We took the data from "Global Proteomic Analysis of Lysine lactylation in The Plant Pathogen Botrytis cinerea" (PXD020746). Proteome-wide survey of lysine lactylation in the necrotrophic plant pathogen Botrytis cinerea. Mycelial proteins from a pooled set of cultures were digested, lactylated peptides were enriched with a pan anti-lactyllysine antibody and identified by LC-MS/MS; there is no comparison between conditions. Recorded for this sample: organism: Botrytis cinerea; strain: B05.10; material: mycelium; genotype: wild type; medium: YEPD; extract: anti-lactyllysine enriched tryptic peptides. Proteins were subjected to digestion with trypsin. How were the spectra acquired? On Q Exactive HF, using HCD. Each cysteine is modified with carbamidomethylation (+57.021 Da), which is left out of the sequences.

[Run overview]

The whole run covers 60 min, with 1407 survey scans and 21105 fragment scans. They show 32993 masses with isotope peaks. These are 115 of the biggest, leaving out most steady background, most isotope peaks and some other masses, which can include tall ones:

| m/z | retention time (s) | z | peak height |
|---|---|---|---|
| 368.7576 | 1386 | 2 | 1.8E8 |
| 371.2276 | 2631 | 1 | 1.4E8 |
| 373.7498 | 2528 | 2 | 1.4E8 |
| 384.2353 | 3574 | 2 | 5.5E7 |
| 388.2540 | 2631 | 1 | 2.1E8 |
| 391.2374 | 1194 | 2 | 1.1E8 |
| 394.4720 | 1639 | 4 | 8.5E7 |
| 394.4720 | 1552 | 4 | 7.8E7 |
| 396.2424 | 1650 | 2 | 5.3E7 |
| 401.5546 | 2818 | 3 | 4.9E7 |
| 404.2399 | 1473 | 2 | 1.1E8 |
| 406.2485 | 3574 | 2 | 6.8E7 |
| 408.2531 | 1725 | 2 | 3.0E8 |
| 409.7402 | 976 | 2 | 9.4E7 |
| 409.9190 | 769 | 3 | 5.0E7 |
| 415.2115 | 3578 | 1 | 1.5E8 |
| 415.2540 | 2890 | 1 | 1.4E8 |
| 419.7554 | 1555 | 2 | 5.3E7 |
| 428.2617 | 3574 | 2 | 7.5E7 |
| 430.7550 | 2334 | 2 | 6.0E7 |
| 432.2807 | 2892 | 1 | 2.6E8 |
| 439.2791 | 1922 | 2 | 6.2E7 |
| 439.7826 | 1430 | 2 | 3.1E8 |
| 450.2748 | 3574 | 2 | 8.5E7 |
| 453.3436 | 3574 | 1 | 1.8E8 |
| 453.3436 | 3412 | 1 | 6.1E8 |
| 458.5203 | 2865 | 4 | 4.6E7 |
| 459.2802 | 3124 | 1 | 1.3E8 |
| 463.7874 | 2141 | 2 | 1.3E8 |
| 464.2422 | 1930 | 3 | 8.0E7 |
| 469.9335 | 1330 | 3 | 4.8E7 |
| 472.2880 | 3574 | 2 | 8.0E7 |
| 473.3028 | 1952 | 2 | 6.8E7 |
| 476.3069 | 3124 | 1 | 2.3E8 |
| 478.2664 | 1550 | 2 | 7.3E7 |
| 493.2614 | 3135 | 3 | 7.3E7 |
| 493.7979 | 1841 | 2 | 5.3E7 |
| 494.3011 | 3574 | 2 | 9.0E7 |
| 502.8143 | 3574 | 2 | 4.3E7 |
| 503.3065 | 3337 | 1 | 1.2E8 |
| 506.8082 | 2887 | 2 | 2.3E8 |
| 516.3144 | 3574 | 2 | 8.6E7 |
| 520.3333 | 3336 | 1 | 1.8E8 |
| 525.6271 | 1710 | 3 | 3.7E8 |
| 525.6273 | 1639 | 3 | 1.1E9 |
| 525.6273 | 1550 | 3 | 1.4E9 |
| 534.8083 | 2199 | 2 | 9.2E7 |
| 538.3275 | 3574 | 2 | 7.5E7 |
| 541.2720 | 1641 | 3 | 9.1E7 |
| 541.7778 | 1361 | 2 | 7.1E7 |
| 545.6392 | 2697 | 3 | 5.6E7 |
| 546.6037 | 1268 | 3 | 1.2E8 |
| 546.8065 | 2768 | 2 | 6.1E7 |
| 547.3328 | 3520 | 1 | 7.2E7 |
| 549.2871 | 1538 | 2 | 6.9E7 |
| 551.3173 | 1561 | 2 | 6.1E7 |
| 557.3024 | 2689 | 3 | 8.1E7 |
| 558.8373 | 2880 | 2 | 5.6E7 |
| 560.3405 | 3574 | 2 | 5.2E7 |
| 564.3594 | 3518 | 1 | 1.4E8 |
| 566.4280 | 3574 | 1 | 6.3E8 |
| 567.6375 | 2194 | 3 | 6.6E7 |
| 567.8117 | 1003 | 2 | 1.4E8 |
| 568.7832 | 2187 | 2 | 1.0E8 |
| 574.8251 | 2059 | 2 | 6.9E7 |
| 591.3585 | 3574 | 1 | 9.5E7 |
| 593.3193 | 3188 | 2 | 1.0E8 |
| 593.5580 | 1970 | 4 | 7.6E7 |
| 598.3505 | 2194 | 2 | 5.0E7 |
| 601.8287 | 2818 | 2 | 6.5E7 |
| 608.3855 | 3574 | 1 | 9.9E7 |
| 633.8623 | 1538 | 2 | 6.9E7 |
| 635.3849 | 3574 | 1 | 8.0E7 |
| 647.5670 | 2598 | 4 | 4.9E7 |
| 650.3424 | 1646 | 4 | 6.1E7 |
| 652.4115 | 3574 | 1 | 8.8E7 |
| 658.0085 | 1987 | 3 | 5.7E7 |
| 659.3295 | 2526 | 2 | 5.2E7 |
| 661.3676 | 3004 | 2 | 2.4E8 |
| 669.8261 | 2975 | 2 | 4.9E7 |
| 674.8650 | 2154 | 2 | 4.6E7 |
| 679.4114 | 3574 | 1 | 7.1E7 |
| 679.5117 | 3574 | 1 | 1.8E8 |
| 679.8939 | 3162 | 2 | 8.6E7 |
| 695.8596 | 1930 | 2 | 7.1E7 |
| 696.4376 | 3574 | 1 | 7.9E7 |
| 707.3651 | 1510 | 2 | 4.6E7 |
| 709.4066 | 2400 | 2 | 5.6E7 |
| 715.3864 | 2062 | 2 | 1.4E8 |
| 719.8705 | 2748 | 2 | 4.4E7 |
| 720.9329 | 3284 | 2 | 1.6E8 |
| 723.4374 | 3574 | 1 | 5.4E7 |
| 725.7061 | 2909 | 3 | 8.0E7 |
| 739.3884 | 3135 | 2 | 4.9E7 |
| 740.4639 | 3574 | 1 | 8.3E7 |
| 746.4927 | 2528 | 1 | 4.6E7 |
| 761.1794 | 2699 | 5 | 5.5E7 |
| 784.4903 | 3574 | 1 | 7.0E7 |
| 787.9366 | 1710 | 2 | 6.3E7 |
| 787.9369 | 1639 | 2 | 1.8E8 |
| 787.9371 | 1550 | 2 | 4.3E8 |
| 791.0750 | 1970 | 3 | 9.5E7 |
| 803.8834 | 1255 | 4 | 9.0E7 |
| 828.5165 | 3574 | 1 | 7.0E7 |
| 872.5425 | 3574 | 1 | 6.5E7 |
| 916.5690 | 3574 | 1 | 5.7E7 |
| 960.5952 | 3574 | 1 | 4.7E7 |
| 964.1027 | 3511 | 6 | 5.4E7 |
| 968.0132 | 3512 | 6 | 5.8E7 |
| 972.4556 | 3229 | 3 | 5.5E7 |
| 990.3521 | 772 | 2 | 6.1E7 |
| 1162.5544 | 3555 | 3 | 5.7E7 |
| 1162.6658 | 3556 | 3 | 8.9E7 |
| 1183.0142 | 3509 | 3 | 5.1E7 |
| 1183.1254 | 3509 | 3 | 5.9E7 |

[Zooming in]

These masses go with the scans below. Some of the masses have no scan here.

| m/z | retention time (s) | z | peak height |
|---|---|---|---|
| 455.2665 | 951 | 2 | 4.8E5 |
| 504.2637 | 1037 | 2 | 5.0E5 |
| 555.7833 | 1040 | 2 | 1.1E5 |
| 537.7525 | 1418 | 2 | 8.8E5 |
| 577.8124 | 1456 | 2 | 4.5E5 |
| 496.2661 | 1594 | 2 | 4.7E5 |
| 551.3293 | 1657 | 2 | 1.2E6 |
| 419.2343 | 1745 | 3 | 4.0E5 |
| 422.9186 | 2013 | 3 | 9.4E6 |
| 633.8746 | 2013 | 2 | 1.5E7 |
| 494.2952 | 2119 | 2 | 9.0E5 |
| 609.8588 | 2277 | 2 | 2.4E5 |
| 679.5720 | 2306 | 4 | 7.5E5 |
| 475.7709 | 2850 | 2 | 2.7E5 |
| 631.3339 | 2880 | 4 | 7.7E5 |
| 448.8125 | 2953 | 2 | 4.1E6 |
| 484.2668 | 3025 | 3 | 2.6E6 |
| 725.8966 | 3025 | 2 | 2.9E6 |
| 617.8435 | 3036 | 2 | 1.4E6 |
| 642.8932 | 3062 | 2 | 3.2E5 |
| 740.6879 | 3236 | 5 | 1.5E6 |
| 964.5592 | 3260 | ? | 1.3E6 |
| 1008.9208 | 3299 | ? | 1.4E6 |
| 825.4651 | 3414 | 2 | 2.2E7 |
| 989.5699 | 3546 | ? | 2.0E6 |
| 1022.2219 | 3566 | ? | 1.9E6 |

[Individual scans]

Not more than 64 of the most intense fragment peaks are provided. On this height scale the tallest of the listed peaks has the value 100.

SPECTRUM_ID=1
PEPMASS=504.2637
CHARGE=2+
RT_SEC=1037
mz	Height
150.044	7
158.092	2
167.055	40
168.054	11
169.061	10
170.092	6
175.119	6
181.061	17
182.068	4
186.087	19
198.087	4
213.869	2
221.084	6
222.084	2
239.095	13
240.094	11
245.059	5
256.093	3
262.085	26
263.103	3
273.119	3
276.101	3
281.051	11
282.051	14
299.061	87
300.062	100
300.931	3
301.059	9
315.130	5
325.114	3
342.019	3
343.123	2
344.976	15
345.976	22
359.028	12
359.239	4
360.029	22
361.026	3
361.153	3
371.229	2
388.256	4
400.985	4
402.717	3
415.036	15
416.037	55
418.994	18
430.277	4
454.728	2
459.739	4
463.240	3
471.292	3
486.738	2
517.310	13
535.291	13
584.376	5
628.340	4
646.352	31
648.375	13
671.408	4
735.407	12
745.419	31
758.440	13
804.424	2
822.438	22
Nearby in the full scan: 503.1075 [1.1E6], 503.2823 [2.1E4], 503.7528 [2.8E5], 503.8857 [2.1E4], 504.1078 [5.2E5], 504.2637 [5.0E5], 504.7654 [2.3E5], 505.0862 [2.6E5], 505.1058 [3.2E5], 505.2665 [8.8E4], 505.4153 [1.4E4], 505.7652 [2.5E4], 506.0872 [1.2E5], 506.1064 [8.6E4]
Explained peaks:
y3 +QLK	388.256
y4 +M(ox)	535.291
y5 +I	648.375
y6 +S	735.407
y7 +S	822.438
b2 +AN	186.087
b3 +S	273.119
y3-NH3	371.229
y4-CH4SO	471.292
y5-CH4SO	584.376
y6-CH4SO	671.408
y7-CH4SO	758.440
y7-H2O	804.424
y7-H2O^2	402.717
y8-H2O^2	459.739
b2-NH3	169.061
b3-NH3	256.093
b4-NH3	343.123
a2	158.092
Ranking:
#1 ANSSIM(ox)QLK 0.90

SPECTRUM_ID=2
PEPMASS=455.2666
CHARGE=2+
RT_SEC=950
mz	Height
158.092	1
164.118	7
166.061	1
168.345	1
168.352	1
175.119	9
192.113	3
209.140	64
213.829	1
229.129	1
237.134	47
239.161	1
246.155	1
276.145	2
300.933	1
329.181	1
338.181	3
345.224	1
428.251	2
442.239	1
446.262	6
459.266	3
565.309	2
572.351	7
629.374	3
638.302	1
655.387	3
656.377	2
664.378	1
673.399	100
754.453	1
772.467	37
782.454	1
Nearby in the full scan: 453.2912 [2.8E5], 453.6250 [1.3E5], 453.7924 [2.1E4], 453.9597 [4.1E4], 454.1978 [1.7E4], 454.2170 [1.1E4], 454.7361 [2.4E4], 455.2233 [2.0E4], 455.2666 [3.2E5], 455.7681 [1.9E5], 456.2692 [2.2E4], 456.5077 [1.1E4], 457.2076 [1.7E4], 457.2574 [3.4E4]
Explained peaks:
y1 +R	175.119
y2 +A	246.155
y3 +V	345.224
y4 +N	459.266
y5 +L	572.351
y6 +T	673.399
y7 +V	772.467
b2 +HV	237.134
b3 +T	338.181
b5 +LN	565.309
b6 +V	664.378
y1-NH3	158.092
y2-NH3	229.129
y4-NH3	442.239
y6-H2O	655.387
y6-NH3	656.377
y7-H2O	754.453
a2	209.140
prec-H2O^2	446.262
TLN internal	329.181
VTLN internal	428.251
Ranking:
#1 HVTLNVAR 0.99

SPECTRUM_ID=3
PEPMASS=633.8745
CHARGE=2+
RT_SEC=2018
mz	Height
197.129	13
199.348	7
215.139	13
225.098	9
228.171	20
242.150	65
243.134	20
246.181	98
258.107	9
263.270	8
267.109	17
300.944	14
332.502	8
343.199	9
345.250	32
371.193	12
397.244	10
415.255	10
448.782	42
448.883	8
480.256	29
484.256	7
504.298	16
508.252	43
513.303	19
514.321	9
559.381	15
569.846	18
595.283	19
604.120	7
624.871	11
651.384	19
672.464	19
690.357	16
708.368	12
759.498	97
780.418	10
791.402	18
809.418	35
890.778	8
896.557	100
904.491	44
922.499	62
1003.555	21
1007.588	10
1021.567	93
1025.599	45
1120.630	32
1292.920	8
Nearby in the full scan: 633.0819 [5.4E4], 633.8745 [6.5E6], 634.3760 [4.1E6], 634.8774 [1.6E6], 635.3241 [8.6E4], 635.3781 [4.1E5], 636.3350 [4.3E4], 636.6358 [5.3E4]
Explained peaks:
y2 +VK	246.181
y3 +V	345.250
y5 +TL	559.381
y6 +I	672.464
y7 +S	759.498
y8 +H	896.557
y8^2	448.782
y9 +E	1025.599
y9^2	513.303
y10^2 +I	569.846
b3 +GAI	242.150
b4 +E	371.193
b5 +H	508.252
b6 +S	595.283
b7 +I	708.368
b8 +T	809.418
b9 +L	922.499
b10 +V	1021.567
b11 +V	1120.630
y2-H2O	228.171
y9-H2O	1007.588
y9-H2O^2	504.298
b7-H2O	690.357
b8-H2O	791.402
b9-H2O	904.491
b10-H2O	1003.555
a4	343.199
a5	480.256
prec-H2O^2	624.871
IT-H2O internal	197.129
IT internal	215.139
HS internal	225.098
IE internal	243.134
EH internal	267.109
SITL internal	415.255
Ranking:
#1 GAIEHSITLVVK 0.99

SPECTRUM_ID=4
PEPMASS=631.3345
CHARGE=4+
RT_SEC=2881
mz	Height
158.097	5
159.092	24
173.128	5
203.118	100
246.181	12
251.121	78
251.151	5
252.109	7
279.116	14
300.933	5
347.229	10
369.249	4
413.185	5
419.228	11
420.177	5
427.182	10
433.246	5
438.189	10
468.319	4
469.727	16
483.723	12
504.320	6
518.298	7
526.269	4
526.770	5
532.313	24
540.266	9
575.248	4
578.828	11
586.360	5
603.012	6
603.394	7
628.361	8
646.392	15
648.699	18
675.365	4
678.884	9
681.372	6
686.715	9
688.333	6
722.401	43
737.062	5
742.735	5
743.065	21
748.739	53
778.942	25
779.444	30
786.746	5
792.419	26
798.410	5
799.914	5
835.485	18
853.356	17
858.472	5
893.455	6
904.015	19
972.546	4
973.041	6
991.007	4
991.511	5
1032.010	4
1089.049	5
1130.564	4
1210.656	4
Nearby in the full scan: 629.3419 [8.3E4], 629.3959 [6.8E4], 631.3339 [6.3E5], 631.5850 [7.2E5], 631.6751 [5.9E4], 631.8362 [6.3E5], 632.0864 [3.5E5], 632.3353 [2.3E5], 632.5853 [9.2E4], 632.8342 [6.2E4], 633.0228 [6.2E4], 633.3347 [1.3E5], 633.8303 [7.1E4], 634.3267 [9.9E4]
Explained peaks:
y2 +VK	246.181
y3 +T	347.229
y5 +WL	646.392
y7 +PD	858.472
y10^2 +AAR	578.828
y11^2 +V	628.361
y12^2 +T	678.884
y13^2 +S	722.401
y14^2 +L	778.942
y15^2 +L	835.485
y16^2 +H	904.015
y16^3	603.012
y17^2 +H	972.546
y17^3	648.699
y18^3 +N	686.715
y19^3 +W	748.739
y20^3 +M	792.419
b2 +FM	279.116
b6	853.356
b6^2	427.182
b7^2 +L	483.723
b8^2 +L	540.266
b17^2	1032.010
b19-NH3^2	1130.564
a2	251.121
HL internal	251.151
NH internal	252.109
WNH internal	438.189
WNHH internal	575.248
imm W	159.092
y14^2 isotope	779.444
y17^2 isotope	973.041
Ranking:
#1 FMWNHHLLSTVAARPDWLTVK 0.99

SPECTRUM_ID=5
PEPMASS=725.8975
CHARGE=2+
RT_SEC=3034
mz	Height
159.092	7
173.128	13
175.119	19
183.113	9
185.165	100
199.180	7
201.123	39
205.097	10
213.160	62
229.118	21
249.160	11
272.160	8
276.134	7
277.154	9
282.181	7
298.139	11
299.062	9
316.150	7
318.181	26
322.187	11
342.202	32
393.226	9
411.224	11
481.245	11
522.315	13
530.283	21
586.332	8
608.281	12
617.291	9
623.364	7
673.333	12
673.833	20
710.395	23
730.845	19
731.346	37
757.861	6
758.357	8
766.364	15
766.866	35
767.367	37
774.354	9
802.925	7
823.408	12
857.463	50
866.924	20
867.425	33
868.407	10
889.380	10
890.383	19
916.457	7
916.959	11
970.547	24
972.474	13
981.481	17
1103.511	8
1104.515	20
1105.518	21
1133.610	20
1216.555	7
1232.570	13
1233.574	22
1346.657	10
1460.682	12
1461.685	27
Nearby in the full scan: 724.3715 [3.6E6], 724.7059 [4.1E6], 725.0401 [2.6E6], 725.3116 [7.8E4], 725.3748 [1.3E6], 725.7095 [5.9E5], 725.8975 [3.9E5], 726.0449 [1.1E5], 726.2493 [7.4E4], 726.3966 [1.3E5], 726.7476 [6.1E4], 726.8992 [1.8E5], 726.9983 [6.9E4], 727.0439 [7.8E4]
Explained peaks:
y1 +R	175.119
y4 +PHL	522.315
y5 +T	623.364
y6 +S	710.395
y7 +F	857.463
y8 +I	970.547
y9 +Y	1133.610
b2 +GF	205.097
b3 +I	318.181
b4 +Y	481.245
Ranking:
#1 GFIYIFSTPHLR 0.99

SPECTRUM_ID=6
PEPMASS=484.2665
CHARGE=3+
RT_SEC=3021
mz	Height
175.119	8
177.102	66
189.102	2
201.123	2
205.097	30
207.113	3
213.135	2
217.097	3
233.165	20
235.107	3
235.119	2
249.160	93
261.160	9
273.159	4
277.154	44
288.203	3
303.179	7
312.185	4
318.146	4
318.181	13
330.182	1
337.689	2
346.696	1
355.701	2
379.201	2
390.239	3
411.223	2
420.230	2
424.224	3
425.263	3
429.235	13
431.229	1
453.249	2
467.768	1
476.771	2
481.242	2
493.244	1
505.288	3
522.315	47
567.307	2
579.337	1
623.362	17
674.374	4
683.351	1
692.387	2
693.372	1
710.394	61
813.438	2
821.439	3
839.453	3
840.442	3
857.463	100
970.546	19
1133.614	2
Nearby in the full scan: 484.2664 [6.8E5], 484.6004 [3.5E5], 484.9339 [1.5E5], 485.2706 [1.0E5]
The same neutral mass as scan 5, in a different charge state and at about the same time. The peaks in common include that scan's b4, y1, y4, y5, y6, y7, y8 and y9.
Explained peaks:
y1 +R	175.119
y2 +L	288.203
y3 +H	425.263
y3^2	213.135
y4 +P	522.315
y5 +T	623.362
y5^2	312.185
y6 +S	710.394
y6^2	355.701
y7 +F	857.463
y7^2	429.235
y8 +I	970.546
y9 +Y	1133.614
y9^2	567.307
b2 +GF	205.097
b3 +I	318.181
b4 +Y	481.242
y4-NH3	505.288
y5-H2O^2	303.179
y6-H2O	692.387
y6-NH3	693.372
y6-H2O^2	346.696
y7-H2O	839.453
y7-NH3	840.442
y7-H2O^2	420.230
y8-H2O^2	476.771
a2	177.102
a4	453.249
FS-CO internal	207.113
FS-H2O internal	217.097
FI-CO internal	233.165
FS internal	235.107
PH internal	235.119
IY-CO internal	249.160
FI internal	261.160
IY internal	277.154
IYI internal	390.239
FIY internal	424.224
Ranking:
#1 GFIYIFSTPHLR 0.99

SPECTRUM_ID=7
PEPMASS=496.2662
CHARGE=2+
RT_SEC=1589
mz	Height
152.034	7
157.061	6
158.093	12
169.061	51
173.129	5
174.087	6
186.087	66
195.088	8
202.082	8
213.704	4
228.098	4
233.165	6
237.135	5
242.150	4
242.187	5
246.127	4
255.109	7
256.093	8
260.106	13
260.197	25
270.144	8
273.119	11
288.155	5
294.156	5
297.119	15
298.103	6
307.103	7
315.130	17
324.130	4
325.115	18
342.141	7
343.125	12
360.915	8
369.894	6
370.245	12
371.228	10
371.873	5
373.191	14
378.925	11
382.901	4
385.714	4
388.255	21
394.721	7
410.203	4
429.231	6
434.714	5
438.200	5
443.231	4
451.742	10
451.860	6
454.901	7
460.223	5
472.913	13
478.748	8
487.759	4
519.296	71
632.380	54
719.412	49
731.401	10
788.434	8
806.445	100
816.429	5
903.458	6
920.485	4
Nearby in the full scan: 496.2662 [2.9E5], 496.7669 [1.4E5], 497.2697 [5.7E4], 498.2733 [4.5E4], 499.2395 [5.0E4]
Against scan 1, the neutral mass is about 15.99 Da lighter. The peaks in common include scan 1's b2, b3 and y3. Shifted by that mass: scan 1's y4 to 519.296, y5 to 632.380, y6 to 719.412, y7 to 806.445.
Explained peaks:
y2 +LK	260.197
y3 +Q	388.255
y4 +M	519.296
y5 +I	632.380
y6 +S	719.412
y7 +S	806.445
y8 +N	920.485
b2 +AN	186.087
b3 +S	273.119
y2-H2O	242.187
y3-H2O	370.245
y3-NH3	371.228
y7-H2O	788.434
y7-H2O^2	394.721
y8-NH3	903.458
y8-H2O^2	451.742
b2-NH3	169.061
b3-H2O	255.109
b3-NH3	256.093
b4-H2O	342.141
b4-NH3	343.125
a2	158.093
NS-CO internal	174.087
NS internal	202.082
QL internal	242.150
MQ internal	260.106
SSI-H2O internal	270.144
SSI internal	288.155
IMQ internal	373.191
SIMQ internal	460.223
Ranking:
#1 ANSSIMQLK 0.99

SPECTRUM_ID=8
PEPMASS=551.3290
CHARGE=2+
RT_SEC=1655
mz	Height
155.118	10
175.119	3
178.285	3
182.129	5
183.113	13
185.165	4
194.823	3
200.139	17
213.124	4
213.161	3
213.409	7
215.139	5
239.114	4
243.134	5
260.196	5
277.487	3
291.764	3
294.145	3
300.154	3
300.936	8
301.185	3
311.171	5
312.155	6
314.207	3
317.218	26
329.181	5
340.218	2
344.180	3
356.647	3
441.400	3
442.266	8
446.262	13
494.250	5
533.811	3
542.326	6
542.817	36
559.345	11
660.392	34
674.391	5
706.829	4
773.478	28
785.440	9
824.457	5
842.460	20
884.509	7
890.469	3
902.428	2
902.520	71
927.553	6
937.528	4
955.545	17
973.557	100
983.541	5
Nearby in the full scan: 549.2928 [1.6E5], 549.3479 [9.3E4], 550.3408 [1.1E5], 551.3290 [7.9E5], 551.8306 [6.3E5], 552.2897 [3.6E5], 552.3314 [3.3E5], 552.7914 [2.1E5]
Explained peaks:
y2 +IK	260.196
y3 +G	317.218
y4 +E	446.262
y5 +L	559.345
y6 +T	660.392
y7 +L	773.478
y8 +E	902.520
y9 +A	973.557
b2 +KA	200.139
b3 +E	329.181
b4 +L	442.266
b7 +TLE	785.440
b8 +G	842.460
b9 +I	955.545
y8-H2O	884.509
b2-H2O	182.129
b2-NH3	183.113
b3-H2O	311.171
b3-NH3	312.155
b8-H2O	824.457
b9-H2O	937.528
a3	301.185
a9	927.553
prec-H2O^2	542.326
prec-NH3^2	542.817
LT internal	215.139
EL internal	243.134
LEG internal	300.154
ELT internal	344.180
Ranking:
#1 KAELTLEGIK 0.99

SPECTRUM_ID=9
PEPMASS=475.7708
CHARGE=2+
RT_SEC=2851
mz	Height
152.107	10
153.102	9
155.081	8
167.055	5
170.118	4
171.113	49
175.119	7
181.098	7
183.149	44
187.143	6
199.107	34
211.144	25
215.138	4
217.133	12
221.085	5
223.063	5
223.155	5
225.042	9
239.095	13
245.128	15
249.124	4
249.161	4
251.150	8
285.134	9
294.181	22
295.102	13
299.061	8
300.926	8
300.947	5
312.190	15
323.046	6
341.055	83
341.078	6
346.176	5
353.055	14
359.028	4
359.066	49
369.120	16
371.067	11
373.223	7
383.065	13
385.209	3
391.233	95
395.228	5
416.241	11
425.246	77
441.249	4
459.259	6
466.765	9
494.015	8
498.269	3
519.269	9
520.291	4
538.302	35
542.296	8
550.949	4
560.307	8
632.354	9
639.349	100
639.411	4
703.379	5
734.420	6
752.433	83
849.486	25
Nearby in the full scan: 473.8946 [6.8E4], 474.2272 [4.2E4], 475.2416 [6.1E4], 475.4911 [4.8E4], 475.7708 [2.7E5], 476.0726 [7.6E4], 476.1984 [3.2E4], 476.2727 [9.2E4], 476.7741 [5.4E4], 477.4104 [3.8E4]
Explained peaks:
y2 +FK	294.181
y3 +P	391.233
y4 +F	538.302
y5 +T	639.349
y6 +L	752.433
y7 +P	849.486
y7^2	425.246
b2 +TP	199.107
b3 +L	312.190
b5 +TF	560.307
y3-H2O	373.223
y4-H2O	520.291
y6-H2O	734.420
y7-H2O^2	416.241
b2-H2O	181.098
b4-H2O	395.228
b5-H2O	542.296
a2	171.113
prec-H2O^2	466.765
PL-CO internal	183.149
LT-CO internal	187.143
PL internal	211.144
LT internal	215.138
FP-CO internal	217.133
FP internal	245.128
TF internal	249.124
TFP internal	346.176
PLTF internal	459.259
PLTFPF internal	703.379
Ranking:
#1 TPLTFPFK 0.95

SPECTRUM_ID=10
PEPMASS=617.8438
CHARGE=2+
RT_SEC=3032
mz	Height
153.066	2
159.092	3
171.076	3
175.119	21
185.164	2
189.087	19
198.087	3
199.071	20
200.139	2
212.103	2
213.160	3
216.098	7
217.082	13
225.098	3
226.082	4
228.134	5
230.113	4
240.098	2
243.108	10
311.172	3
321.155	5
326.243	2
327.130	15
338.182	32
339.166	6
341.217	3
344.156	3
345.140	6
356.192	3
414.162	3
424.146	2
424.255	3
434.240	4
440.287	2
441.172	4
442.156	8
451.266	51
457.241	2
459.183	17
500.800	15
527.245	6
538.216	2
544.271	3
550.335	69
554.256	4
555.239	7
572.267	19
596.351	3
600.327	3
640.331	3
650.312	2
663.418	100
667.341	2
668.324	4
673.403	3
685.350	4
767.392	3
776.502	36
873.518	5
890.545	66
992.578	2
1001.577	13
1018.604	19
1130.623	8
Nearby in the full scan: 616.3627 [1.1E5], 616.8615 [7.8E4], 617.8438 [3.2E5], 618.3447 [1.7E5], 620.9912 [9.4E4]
Explained peaks:
y1 +R	175.119
y2 +Y	338.182
y3 +I	451.266
y4 +V	550.335
y5 +L	663.418
y6 +L	776.502
y7 +N	890.545
y8 +Q	1018.604
b2 +DT	217.082
b3 +Q	345.140
b4 +N	459.183
b5 +L	572.267
b6 +L	685.350
y2-NH3	321.155
y3-NH3	434.240
y7-NH3	873.518
y8-NH3	1001.577
b2-H2O	199.071
b3-H2O	327.130
b4-H2O	441.172
b4-NH3	442.156
b5-H2O	554.256
b5-NH3	555.239
b6-H2O	667.341
b6-NH3	668.324
b7-NH3	767.392
a2	189.087
a5	544.271
LV-CO internal	185.164
NL-CO internal	200.139
TQ-H2O internal	212.103
LV internal	213.160
NL internal	228.134
TQ internal	230.113
QN internal	243.108
LLV internal	326.243
NLL internal	341.217
TQN internal	344.156
QNL internal	356.192
NLLV internal	440.287
TQNL internal	457.241
Ranking:
#1 DTQNLLVIYR 0.99

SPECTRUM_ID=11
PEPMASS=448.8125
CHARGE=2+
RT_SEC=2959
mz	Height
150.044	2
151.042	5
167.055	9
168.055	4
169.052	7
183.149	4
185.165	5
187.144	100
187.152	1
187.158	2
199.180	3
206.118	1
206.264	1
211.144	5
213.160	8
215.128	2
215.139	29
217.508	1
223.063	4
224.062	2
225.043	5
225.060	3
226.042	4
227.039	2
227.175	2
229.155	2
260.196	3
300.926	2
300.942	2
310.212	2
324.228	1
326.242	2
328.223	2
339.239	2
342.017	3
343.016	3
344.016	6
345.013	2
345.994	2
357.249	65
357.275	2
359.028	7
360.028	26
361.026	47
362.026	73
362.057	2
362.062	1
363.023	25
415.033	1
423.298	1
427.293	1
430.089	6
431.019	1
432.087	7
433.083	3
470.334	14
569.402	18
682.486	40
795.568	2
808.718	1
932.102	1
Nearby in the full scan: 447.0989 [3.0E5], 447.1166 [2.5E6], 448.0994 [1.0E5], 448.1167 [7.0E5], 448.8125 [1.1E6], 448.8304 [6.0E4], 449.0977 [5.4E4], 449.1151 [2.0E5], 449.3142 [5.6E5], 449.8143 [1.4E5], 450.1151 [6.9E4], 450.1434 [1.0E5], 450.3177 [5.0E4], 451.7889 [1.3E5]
Explained peaks:
y2 +LK	260.196
y3 +P	357.249
y4 +I	470.334
y5 +V	569.402
y6 +I	682.486
y7 +L	795.568
b2 +TL	215.139
b3 +I	328.223
b4 +V	427.293
y3-H2O	339.239
b3-H2O	310.212
a2	187.144
IP-CO internal	183.149
IV-CO internal	185.165
LI-CO internal	199.180
IP internal	211.144
IV internal	213.160
LI internal	227.175
IPL internal	324.228
LIV internal	326.242
IVIP internal	423.298
Ranking:
#1 TLIVIPLK 0.99

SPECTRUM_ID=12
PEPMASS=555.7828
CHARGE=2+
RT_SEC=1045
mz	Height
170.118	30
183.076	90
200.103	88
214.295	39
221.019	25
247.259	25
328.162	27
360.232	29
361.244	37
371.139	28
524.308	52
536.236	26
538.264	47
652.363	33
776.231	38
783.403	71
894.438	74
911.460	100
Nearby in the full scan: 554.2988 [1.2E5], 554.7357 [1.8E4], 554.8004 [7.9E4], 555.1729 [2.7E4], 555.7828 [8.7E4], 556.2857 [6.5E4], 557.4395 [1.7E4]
Explained peaks:
y2 +K(hib)K	361.244
y3 +Y	524.308
y4 +Q	652.363
y5 +M	783.403
y6 +Q	911.460
b2 +AQ	200.103
b3 +Q	328.162
y6-NH3	894.438
b2-NH3	183.076
Ranking:
#1 AQQMQYK(hib)K 0.85

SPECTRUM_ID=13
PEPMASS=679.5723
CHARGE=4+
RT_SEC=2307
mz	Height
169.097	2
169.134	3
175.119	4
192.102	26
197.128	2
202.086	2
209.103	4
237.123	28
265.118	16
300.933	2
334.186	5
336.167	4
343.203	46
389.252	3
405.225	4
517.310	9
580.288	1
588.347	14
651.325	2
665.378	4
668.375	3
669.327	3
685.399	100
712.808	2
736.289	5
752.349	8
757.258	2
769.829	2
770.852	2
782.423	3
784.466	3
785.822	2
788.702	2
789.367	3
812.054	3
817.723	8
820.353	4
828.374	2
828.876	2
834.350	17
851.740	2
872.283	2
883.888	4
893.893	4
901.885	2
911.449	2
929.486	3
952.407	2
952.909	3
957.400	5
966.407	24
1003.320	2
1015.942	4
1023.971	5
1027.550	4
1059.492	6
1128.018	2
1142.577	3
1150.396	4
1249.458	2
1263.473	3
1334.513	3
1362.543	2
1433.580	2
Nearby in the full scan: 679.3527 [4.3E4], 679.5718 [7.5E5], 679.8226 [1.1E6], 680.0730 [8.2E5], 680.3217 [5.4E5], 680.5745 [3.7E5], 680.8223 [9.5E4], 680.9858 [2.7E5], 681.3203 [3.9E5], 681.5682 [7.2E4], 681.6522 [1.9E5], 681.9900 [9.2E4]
Explained peaks:
y1 +R	175.119
y2 +K(hib)	389.252
y3 +Q	517.310
y4 +A	588.347
y5 +P	685.399
y5^2	343.203
y6 +V	784.466
y8 +NE	1027.550
y9 +D	1142.577
y13^2	828.374
y14^2 +M	893.893
y16^2 +LF	1023.971
y17^2 +A	1059.492
y18^2 +H	1128.018
y18^3	752.349
y20^3 +PV	817.723
b2 +YT	265.118
b7	782.423
b8 +F	929.486
b15^2	901.885
b16^2 +E	966.407
b17^2 +V	1015.942
y5-NH3	668.375
b5-H2O	580.288
b6-H2O	651.325
b16-H2O^2	957.400
a2	237.123
PA internal	169.097
PV-CO internal	169.134
PV internal	197.128
HA internal	209.103
PVH internal	334.186
PVHA internal	405.225
PVHALF internal	665.378
y13^2 isotope	828.876
Ranking:
#1 YTPVHALFMDCTHDNEVPAQK(hib)R 0.90

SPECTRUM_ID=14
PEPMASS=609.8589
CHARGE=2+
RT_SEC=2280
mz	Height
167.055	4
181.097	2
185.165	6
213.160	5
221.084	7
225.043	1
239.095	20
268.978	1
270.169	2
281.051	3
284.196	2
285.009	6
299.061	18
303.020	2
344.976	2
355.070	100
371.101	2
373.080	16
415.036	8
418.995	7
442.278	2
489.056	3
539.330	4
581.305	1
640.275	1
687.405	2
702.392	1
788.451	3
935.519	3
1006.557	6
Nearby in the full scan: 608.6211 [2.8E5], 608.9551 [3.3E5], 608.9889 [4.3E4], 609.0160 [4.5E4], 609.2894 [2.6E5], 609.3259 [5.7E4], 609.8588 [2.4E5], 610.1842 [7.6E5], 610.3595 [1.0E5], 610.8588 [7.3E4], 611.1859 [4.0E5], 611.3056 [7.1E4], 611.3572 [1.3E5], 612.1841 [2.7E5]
Explained peaks:
y6	687.405
y7 +T	788.451
y8 +F	935.519
y9 +A	1006.557
b2 +VL	213.160
b3 +A	284.196
a2	185.165
Ranking:
#1 VLAFTAK(hib)ASPK 0.35

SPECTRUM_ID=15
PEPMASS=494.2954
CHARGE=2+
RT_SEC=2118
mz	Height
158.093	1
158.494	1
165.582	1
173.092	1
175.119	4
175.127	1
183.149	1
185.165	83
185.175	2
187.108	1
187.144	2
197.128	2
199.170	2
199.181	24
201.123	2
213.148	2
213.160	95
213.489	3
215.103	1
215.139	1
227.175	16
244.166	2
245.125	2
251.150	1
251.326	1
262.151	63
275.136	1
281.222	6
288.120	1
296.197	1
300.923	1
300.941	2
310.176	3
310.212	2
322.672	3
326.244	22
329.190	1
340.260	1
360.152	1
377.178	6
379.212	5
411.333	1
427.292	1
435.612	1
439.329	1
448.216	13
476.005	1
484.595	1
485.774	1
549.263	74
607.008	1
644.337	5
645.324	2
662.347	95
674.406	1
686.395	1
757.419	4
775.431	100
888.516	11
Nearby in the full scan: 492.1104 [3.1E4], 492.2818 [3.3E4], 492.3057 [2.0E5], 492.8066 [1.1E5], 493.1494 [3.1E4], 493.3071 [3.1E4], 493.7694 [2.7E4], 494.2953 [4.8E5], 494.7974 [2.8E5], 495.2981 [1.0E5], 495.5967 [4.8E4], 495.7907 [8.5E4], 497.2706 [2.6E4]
Explained peaks:
y1 +R	175.119
y2 +S	262.151
y3 +D	377.178
y4 +A	448.216
y5 +T	549.263
y5^2	275.136
y6 +L	662.347
y7 +I	775.431
y8 +L	888.516
b2 +VL	213.160
b3 +I	326.244
b4 +L	439.329
y1-NH3	158.093
y2-NH3	245.125
y3-NH3	360.152
y6-H2O	644.337
y6-NH3	645.324
y6-H2O^2	322.672
y7-H2O	757.419
y7-H2O^2	379.212
a2	185.165
a4	411.333
TA internal	173.092
LT-CO internal	187.144
LT-H2O internal	197.128
LI-CO internal	199.181
LT internal	215.139
LI internal	227.175
TAD internal	288.120
LIL internal	340.260
Ranking:
#1 VLILTADSR 0.99

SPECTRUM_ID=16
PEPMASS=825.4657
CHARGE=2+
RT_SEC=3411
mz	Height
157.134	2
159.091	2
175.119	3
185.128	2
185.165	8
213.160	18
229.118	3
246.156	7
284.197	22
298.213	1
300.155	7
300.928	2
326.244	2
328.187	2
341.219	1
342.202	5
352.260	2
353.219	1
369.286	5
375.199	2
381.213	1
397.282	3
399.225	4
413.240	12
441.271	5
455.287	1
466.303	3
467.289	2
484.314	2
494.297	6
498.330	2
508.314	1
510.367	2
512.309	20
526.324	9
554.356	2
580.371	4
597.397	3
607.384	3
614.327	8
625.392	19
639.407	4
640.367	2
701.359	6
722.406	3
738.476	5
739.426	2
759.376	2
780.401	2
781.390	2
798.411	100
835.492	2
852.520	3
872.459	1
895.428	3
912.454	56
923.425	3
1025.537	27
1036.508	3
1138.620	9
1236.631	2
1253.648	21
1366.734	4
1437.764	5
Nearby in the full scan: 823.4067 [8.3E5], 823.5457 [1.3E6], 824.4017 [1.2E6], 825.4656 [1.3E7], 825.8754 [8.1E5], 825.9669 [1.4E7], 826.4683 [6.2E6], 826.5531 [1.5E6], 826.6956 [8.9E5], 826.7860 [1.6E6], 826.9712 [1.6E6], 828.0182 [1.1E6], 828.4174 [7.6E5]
Explained peaks:
y1 +R	175.119
y2 +A	246.156
y3 +E	375.199
y6 +PAA	614.327
y7 +S	701.359
y8 +P	798.411
y9 +N	912.454
y10 +L	1025.537
y11 +L	1138.620
y12 +D	1253.648
y13 +I	1366.734
y14 +A	1437.764
b2 +VL	213.160
b3 +A	284.197
b4 +I	397.282
b5 +D	512.309
b6 +L	625.392
b7 +L	738.476
b8 +N	852.520
y8-H2O	780.401
y8-NH3	781.390
y9-NH3	895.428
y12-NH3	1236.631
b5-H2O	494.297
b6-H2O	607.384
b8-NH3	835.492
a2	185.165
a4	369.286
a5	484.314
a6	597.397
LA-CO internal	157.134
LA internal	185.128
ID internal	229.118
LAI internal	298.213
AID internal	300.155
LLN internal	341.219
IDL internal	342.202
LAID internal	413.240
IDLL internal	455.287
Ranking:
#1 VLAIDLLNPSPAAEAR 0.99

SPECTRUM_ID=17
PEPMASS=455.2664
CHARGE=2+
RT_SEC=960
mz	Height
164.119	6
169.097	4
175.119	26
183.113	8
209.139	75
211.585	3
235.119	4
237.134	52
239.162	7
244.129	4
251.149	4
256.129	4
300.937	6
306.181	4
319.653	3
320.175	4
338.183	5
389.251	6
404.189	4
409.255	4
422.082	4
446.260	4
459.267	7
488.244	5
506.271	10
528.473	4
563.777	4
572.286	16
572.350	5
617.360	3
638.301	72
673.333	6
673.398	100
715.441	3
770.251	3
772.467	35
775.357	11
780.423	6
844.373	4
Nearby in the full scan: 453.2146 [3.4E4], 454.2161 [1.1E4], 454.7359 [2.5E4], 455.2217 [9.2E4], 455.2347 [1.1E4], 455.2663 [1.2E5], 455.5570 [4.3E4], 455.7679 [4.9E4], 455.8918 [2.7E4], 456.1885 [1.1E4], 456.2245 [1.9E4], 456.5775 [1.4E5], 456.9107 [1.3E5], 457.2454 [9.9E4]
Same precursor as scan 2 and at about the same time. Recurring here: scan 2's b2, b3, y1, y4, y5, y6 and y7.
Explained peaks:
y1 +R	175.119
y4 +NVA	459.267
y5 +L	572.350
y6 +T	673.398
y7 +V	772.467
b2 +HV	237.134
b3 +T	338.183
b3-H2O	320.175
a2	209.139
prec-H2O^2	446.260
Ranking:
#1 HVTLNVAR 0.98

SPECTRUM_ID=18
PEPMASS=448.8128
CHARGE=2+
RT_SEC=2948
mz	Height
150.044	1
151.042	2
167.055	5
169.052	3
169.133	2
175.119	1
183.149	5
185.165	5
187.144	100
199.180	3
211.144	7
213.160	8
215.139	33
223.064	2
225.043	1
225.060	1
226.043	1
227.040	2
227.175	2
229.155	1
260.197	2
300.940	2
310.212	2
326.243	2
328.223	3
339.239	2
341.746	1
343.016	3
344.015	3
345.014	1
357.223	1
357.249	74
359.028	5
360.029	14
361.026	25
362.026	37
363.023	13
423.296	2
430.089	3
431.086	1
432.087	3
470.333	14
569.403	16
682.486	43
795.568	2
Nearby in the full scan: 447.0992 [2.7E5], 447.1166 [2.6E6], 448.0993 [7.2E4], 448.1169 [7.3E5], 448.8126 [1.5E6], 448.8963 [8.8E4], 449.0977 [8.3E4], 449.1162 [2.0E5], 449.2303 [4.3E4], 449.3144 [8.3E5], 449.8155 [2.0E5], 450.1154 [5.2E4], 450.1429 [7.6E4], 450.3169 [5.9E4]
Same precursor as scan 11 and at about the same time. Shared peaks include scan 11's b2, b3, y2, y3, y4, y5, y6 and y7.
Explained peaks:
y2 +LK	260.197
y3 +P	357.249
y4 +I	470.333
y5 +V	569.403
y6 +I	682.486
y6^2	341.746
y7 +L	795.568
b2 +TL	215.139
b3 +I	328.223
y3-H2O	339.239
b3-H2O	310.212
a2	187.144
IP-CO internal	183.149
IV-CO internal	185.165
LI-CO internal	199.180
IP internal	211.144
IV internal	213.160
LI internal	227.175
LIV internal	326.243
IVIP internal	423.296
Ranking:
#1 TLIVIPLK 0.99

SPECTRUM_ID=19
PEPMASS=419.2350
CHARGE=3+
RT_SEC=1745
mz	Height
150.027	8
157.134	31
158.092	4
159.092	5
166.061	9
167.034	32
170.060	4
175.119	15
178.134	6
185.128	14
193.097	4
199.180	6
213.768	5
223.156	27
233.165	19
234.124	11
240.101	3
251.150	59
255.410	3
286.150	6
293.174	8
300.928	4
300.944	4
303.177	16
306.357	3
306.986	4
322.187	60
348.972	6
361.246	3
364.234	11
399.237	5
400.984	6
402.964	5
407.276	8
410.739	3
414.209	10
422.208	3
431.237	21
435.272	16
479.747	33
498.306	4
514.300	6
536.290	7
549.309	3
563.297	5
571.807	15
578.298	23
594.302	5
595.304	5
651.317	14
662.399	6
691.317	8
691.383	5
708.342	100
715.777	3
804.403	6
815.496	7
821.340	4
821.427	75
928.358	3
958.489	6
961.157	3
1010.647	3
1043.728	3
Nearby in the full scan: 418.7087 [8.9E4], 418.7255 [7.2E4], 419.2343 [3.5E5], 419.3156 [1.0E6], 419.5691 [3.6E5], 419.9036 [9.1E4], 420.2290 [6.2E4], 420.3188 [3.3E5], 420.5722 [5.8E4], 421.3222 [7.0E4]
Explained peaks:
y1 +R	175.119
y2 +Q	303.177
y3 +Q	431.237
y4 +Y	594.302
y5 +G	651.317
y6 +G	708.342
y7 +L	821.427
y8 +H	958.489
y8^2	479.747
y9^2 +L	536.290
y10^2 +A	571.807
b2 +LA	185.128
b4 +LH	435.272
b7 +LGG	662.399
y1-NH3	158.092
y2-NH3	286.150
y3-NH3	414.209
y6-NH3	691.317
y7-NH3	804.403
y10-NH3^2	563.297
a2	157.134
a4	407.276
LH-CO internal	223.156
LH internal	251.150
ALH internal	322.187
LHL internal	364.234
Ranking:
#1 LALHLGGYQQR 0.99

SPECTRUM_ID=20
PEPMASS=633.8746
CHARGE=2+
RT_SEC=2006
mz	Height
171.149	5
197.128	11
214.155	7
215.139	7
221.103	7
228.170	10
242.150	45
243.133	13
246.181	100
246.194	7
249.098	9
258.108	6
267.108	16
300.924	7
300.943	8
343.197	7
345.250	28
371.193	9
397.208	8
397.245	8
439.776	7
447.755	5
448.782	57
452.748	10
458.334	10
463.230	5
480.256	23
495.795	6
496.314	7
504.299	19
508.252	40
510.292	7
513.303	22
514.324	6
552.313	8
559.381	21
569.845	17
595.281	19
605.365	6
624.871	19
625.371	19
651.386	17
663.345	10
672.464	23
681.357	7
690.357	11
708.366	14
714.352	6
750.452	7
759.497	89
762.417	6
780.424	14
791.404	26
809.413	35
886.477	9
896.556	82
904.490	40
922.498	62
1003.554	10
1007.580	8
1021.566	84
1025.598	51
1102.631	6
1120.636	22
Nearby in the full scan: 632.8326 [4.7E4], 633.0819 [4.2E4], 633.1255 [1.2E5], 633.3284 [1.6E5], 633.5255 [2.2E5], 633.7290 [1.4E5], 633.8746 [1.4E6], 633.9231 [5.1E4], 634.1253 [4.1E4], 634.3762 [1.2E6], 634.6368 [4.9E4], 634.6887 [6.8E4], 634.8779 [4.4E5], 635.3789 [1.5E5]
Same precursor as scan 3 and at about the same time. Recurring here: scan 3's y5, y6, y7, y8, y8^2, y9, y9^2 and y10^2.
Explained peaks:
y2 +VK	246.181
y3 +V	345.250
y4 +L	458.334
y5 +T	559.381
y6 +I	672.464
y7 +S	759.497
y8 +H	896.556
y8^2	448.782
y9 +E	1025.598
y9^2	513.303
y10^2 +I	569.845
y11^2 +A	605.365
b3 +GAI	242.150
b4 +E	371.193
b5 +H	508.252
b6 +S	595.281
b7 +I	708.366
b8 +T	809.413
b9 +L	922.498
b10 +V	1021.566
b11 +V	1120.636
y2-H2O	228.170
y8-H2O^2	439.776
y9-H2O	1007.580
y9-H2O^2	504.299
b7-H2O	690.357
b8-H2O	791.404
b9-H2O	904.490
b9-H2O^2	452.748
b10-H2O	1003.554
b11-H2O	1102.631
a3	214.155
a4	343.197
a5	480.256
prec-H2O^2	624.871
IT-H2O internal	197.128
IT internal	215.139
IE internal	243.133
EH-H2O internal	249.098
EH internal	267.108
prec-H2O^2 isotope	625.371
Ranking:
#1 GAIEHSITLVVK 0.99

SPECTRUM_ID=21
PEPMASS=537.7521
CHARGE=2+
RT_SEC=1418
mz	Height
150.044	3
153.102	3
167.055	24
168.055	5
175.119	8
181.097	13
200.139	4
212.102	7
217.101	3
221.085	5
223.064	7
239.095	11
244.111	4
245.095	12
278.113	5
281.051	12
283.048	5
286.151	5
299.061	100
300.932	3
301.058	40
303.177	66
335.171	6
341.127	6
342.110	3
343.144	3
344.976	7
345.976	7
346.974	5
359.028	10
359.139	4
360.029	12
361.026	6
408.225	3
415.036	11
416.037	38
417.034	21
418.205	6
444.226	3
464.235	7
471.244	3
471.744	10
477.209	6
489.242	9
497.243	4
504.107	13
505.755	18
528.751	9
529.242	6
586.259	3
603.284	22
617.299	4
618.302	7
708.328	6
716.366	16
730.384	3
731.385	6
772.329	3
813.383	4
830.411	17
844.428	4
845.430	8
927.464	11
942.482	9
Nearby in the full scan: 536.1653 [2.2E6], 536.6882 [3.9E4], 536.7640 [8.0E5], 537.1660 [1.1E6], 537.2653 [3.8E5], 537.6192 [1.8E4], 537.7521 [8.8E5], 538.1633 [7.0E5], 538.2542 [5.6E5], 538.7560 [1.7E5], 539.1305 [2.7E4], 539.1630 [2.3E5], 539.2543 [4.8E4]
Explained peaks: no assignments
Ranking: not identified

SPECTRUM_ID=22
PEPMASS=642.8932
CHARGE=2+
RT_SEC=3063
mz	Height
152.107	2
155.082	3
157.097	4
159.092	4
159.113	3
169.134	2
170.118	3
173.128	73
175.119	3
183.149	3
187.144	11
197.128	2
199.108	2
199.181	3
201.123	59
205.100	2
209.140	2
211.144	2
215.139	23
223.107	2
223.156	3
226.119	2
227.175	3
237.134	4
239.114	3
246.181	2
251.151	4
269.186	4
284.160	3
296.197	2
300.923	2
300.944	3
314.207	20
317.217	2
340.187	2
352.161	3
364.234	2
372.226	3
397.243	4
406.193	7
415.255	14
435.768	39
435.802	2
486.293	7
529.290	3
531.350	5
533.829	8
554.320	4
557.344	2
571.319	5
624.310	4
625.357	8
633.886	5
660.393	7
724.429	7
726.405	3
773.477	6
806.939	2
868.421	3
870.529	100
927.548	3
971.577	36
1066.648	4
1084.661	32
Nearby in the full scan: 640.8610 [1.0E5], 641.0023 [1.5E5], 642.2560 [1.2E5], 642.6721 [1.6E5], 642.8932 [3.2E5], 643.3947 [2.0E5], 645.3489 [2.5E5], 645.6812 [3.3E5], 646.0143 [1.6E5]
Explained peaks:
y2 +VK	246.181
y3 +A	317.217
y4 +K(hib)	531.350
y5 +E	660.393
y6 +L	773.477
y7 +P	870.529
y7^2	435.768
y8 +T	971.577
y8^2	486.293
y9 +L	1084.661
b2 +SI	201.123
b3 +L	314.207
b4 +T	415.255
y9-H2O	1066.648
y9-H2O^2	533.829
b3-H2O	296.197
b4-H2O	397.243
a2	173.128
prec-H2O^2	633.886
PL-CO internal	183.149
LT-CO internal	187.144
LT-H2O internal	197.128
TP internal	199.108
IL-CO internal	199.181
PL internal	211.144
LT internal	215.139
IL internal	227.175
PLE internal	340.187
PLEK(hib) internal	554.320
PLEK(hib)A internal	625.357
PLEK(hib)AV internal	724.429
Ranking:
#1 SILTPLEK(hib)AVK 0.85

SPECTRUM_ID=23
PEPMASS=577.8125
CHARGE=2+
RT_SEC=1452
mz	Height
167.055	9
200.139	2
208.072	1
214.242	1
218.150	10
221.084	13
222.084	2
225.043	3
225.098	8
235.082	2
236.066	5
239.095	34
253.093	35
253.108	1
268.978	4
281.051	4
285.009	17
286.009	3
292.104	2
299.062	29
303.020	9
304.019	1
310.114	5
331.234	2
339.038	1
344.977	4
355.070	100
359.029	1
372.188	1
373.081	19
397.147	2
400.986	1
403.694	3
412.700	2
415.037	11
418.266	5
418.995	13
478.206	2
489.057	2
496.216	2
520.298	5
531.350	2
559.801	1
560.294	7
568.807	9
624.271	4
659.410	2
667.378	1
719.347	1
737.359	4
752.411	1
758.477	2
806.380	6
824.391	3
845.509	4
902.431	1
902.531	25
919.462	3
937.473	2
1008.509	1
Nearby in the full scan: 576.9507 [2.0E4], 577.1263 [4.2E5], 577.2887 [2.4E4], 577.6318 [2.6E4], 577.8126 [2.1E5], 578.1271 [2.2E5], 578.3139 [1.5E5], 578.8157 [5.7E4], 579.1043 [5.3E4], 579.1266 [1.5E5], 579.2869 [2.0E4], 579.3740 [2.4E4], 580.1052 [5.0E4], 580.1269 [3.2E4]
Explained peaks:
y2 +AK	218.150
y3 +I	331.234
y4 +S	418.266
y5 +I	531.350
y6 +Q	659.410
y7 +V	758.477
y8 +S	845.509
y9 +G	902.531
y10^2 +H	520.298
b2 +DH	253.093
b3 +G	310.114
b4 +S	397.147
b5 +V	496.216
b6 +Q	624.271
b7 +I	737.359
b8 +S	824.391
b8^2	412.700
b9 +I	937.473
b10 +A	1008.509
y2-H2O	200.139
b2-H2O	235.082
b3-H2O	292.104
b5-H2O	478.206
b7-H2O	719.347
b8-H2O	806.380
b8-H2O^2	403.694
b9-H2O	919.462
a2	225.098
prec-H2O^2	568.807
GSVQ internal	372.188
Ranking:
#1 DHGSVQISIAK 0.99

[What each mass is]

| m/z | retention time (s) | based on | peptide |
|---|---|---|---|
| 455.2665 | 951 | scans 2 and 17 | HVTLNVAR |
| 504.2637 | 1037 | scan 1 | ANSSIM(ox)QLK |
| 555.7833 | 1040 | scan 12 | AQQMQYK(hib)K |
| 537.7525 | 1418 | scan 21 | unassigned |
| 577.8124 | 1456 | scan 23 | DHGSVQISIAK |
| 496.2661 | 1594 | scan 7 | ANSSIMQLK |
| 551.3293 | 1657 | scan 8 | KAELTLEGIK |
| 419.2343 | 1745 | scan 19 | LALHLGGYQQR |
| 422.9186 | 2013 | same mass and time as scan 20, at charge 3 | GAIEHSITLVVK |
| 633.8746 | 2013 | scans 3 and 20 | GAIEHSITLVVK |
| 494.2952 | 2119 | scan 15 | VLILTADSR |
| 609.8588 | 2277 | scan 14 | VLAFTAK(hib)ASPK (only a guess) |
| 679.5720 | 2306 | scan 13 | YTPVHALFMDCTHDNEVPAQK(hib)R |
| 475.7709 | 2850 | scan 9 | TPLTFPFK |
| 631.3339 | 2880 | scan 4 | FMWNHHLLSTVAARPDWLTVK |
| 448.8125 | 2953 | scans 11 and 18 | TLIVIPLK |
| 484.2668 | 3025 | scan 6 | GFIYIFSTPHLR |
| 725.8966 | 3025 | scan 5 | GFIYIFSTPHLR |
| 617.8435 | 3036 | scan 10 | DTQNLLVIYR |
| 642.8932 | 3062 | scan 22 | SILTPLEK(hib)AVK |
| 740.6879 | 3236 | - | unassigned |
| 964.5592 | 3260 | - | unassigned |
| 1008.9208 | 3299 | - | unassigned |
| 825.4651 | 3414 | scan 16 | VLAIDLLNPSPAAEAR |
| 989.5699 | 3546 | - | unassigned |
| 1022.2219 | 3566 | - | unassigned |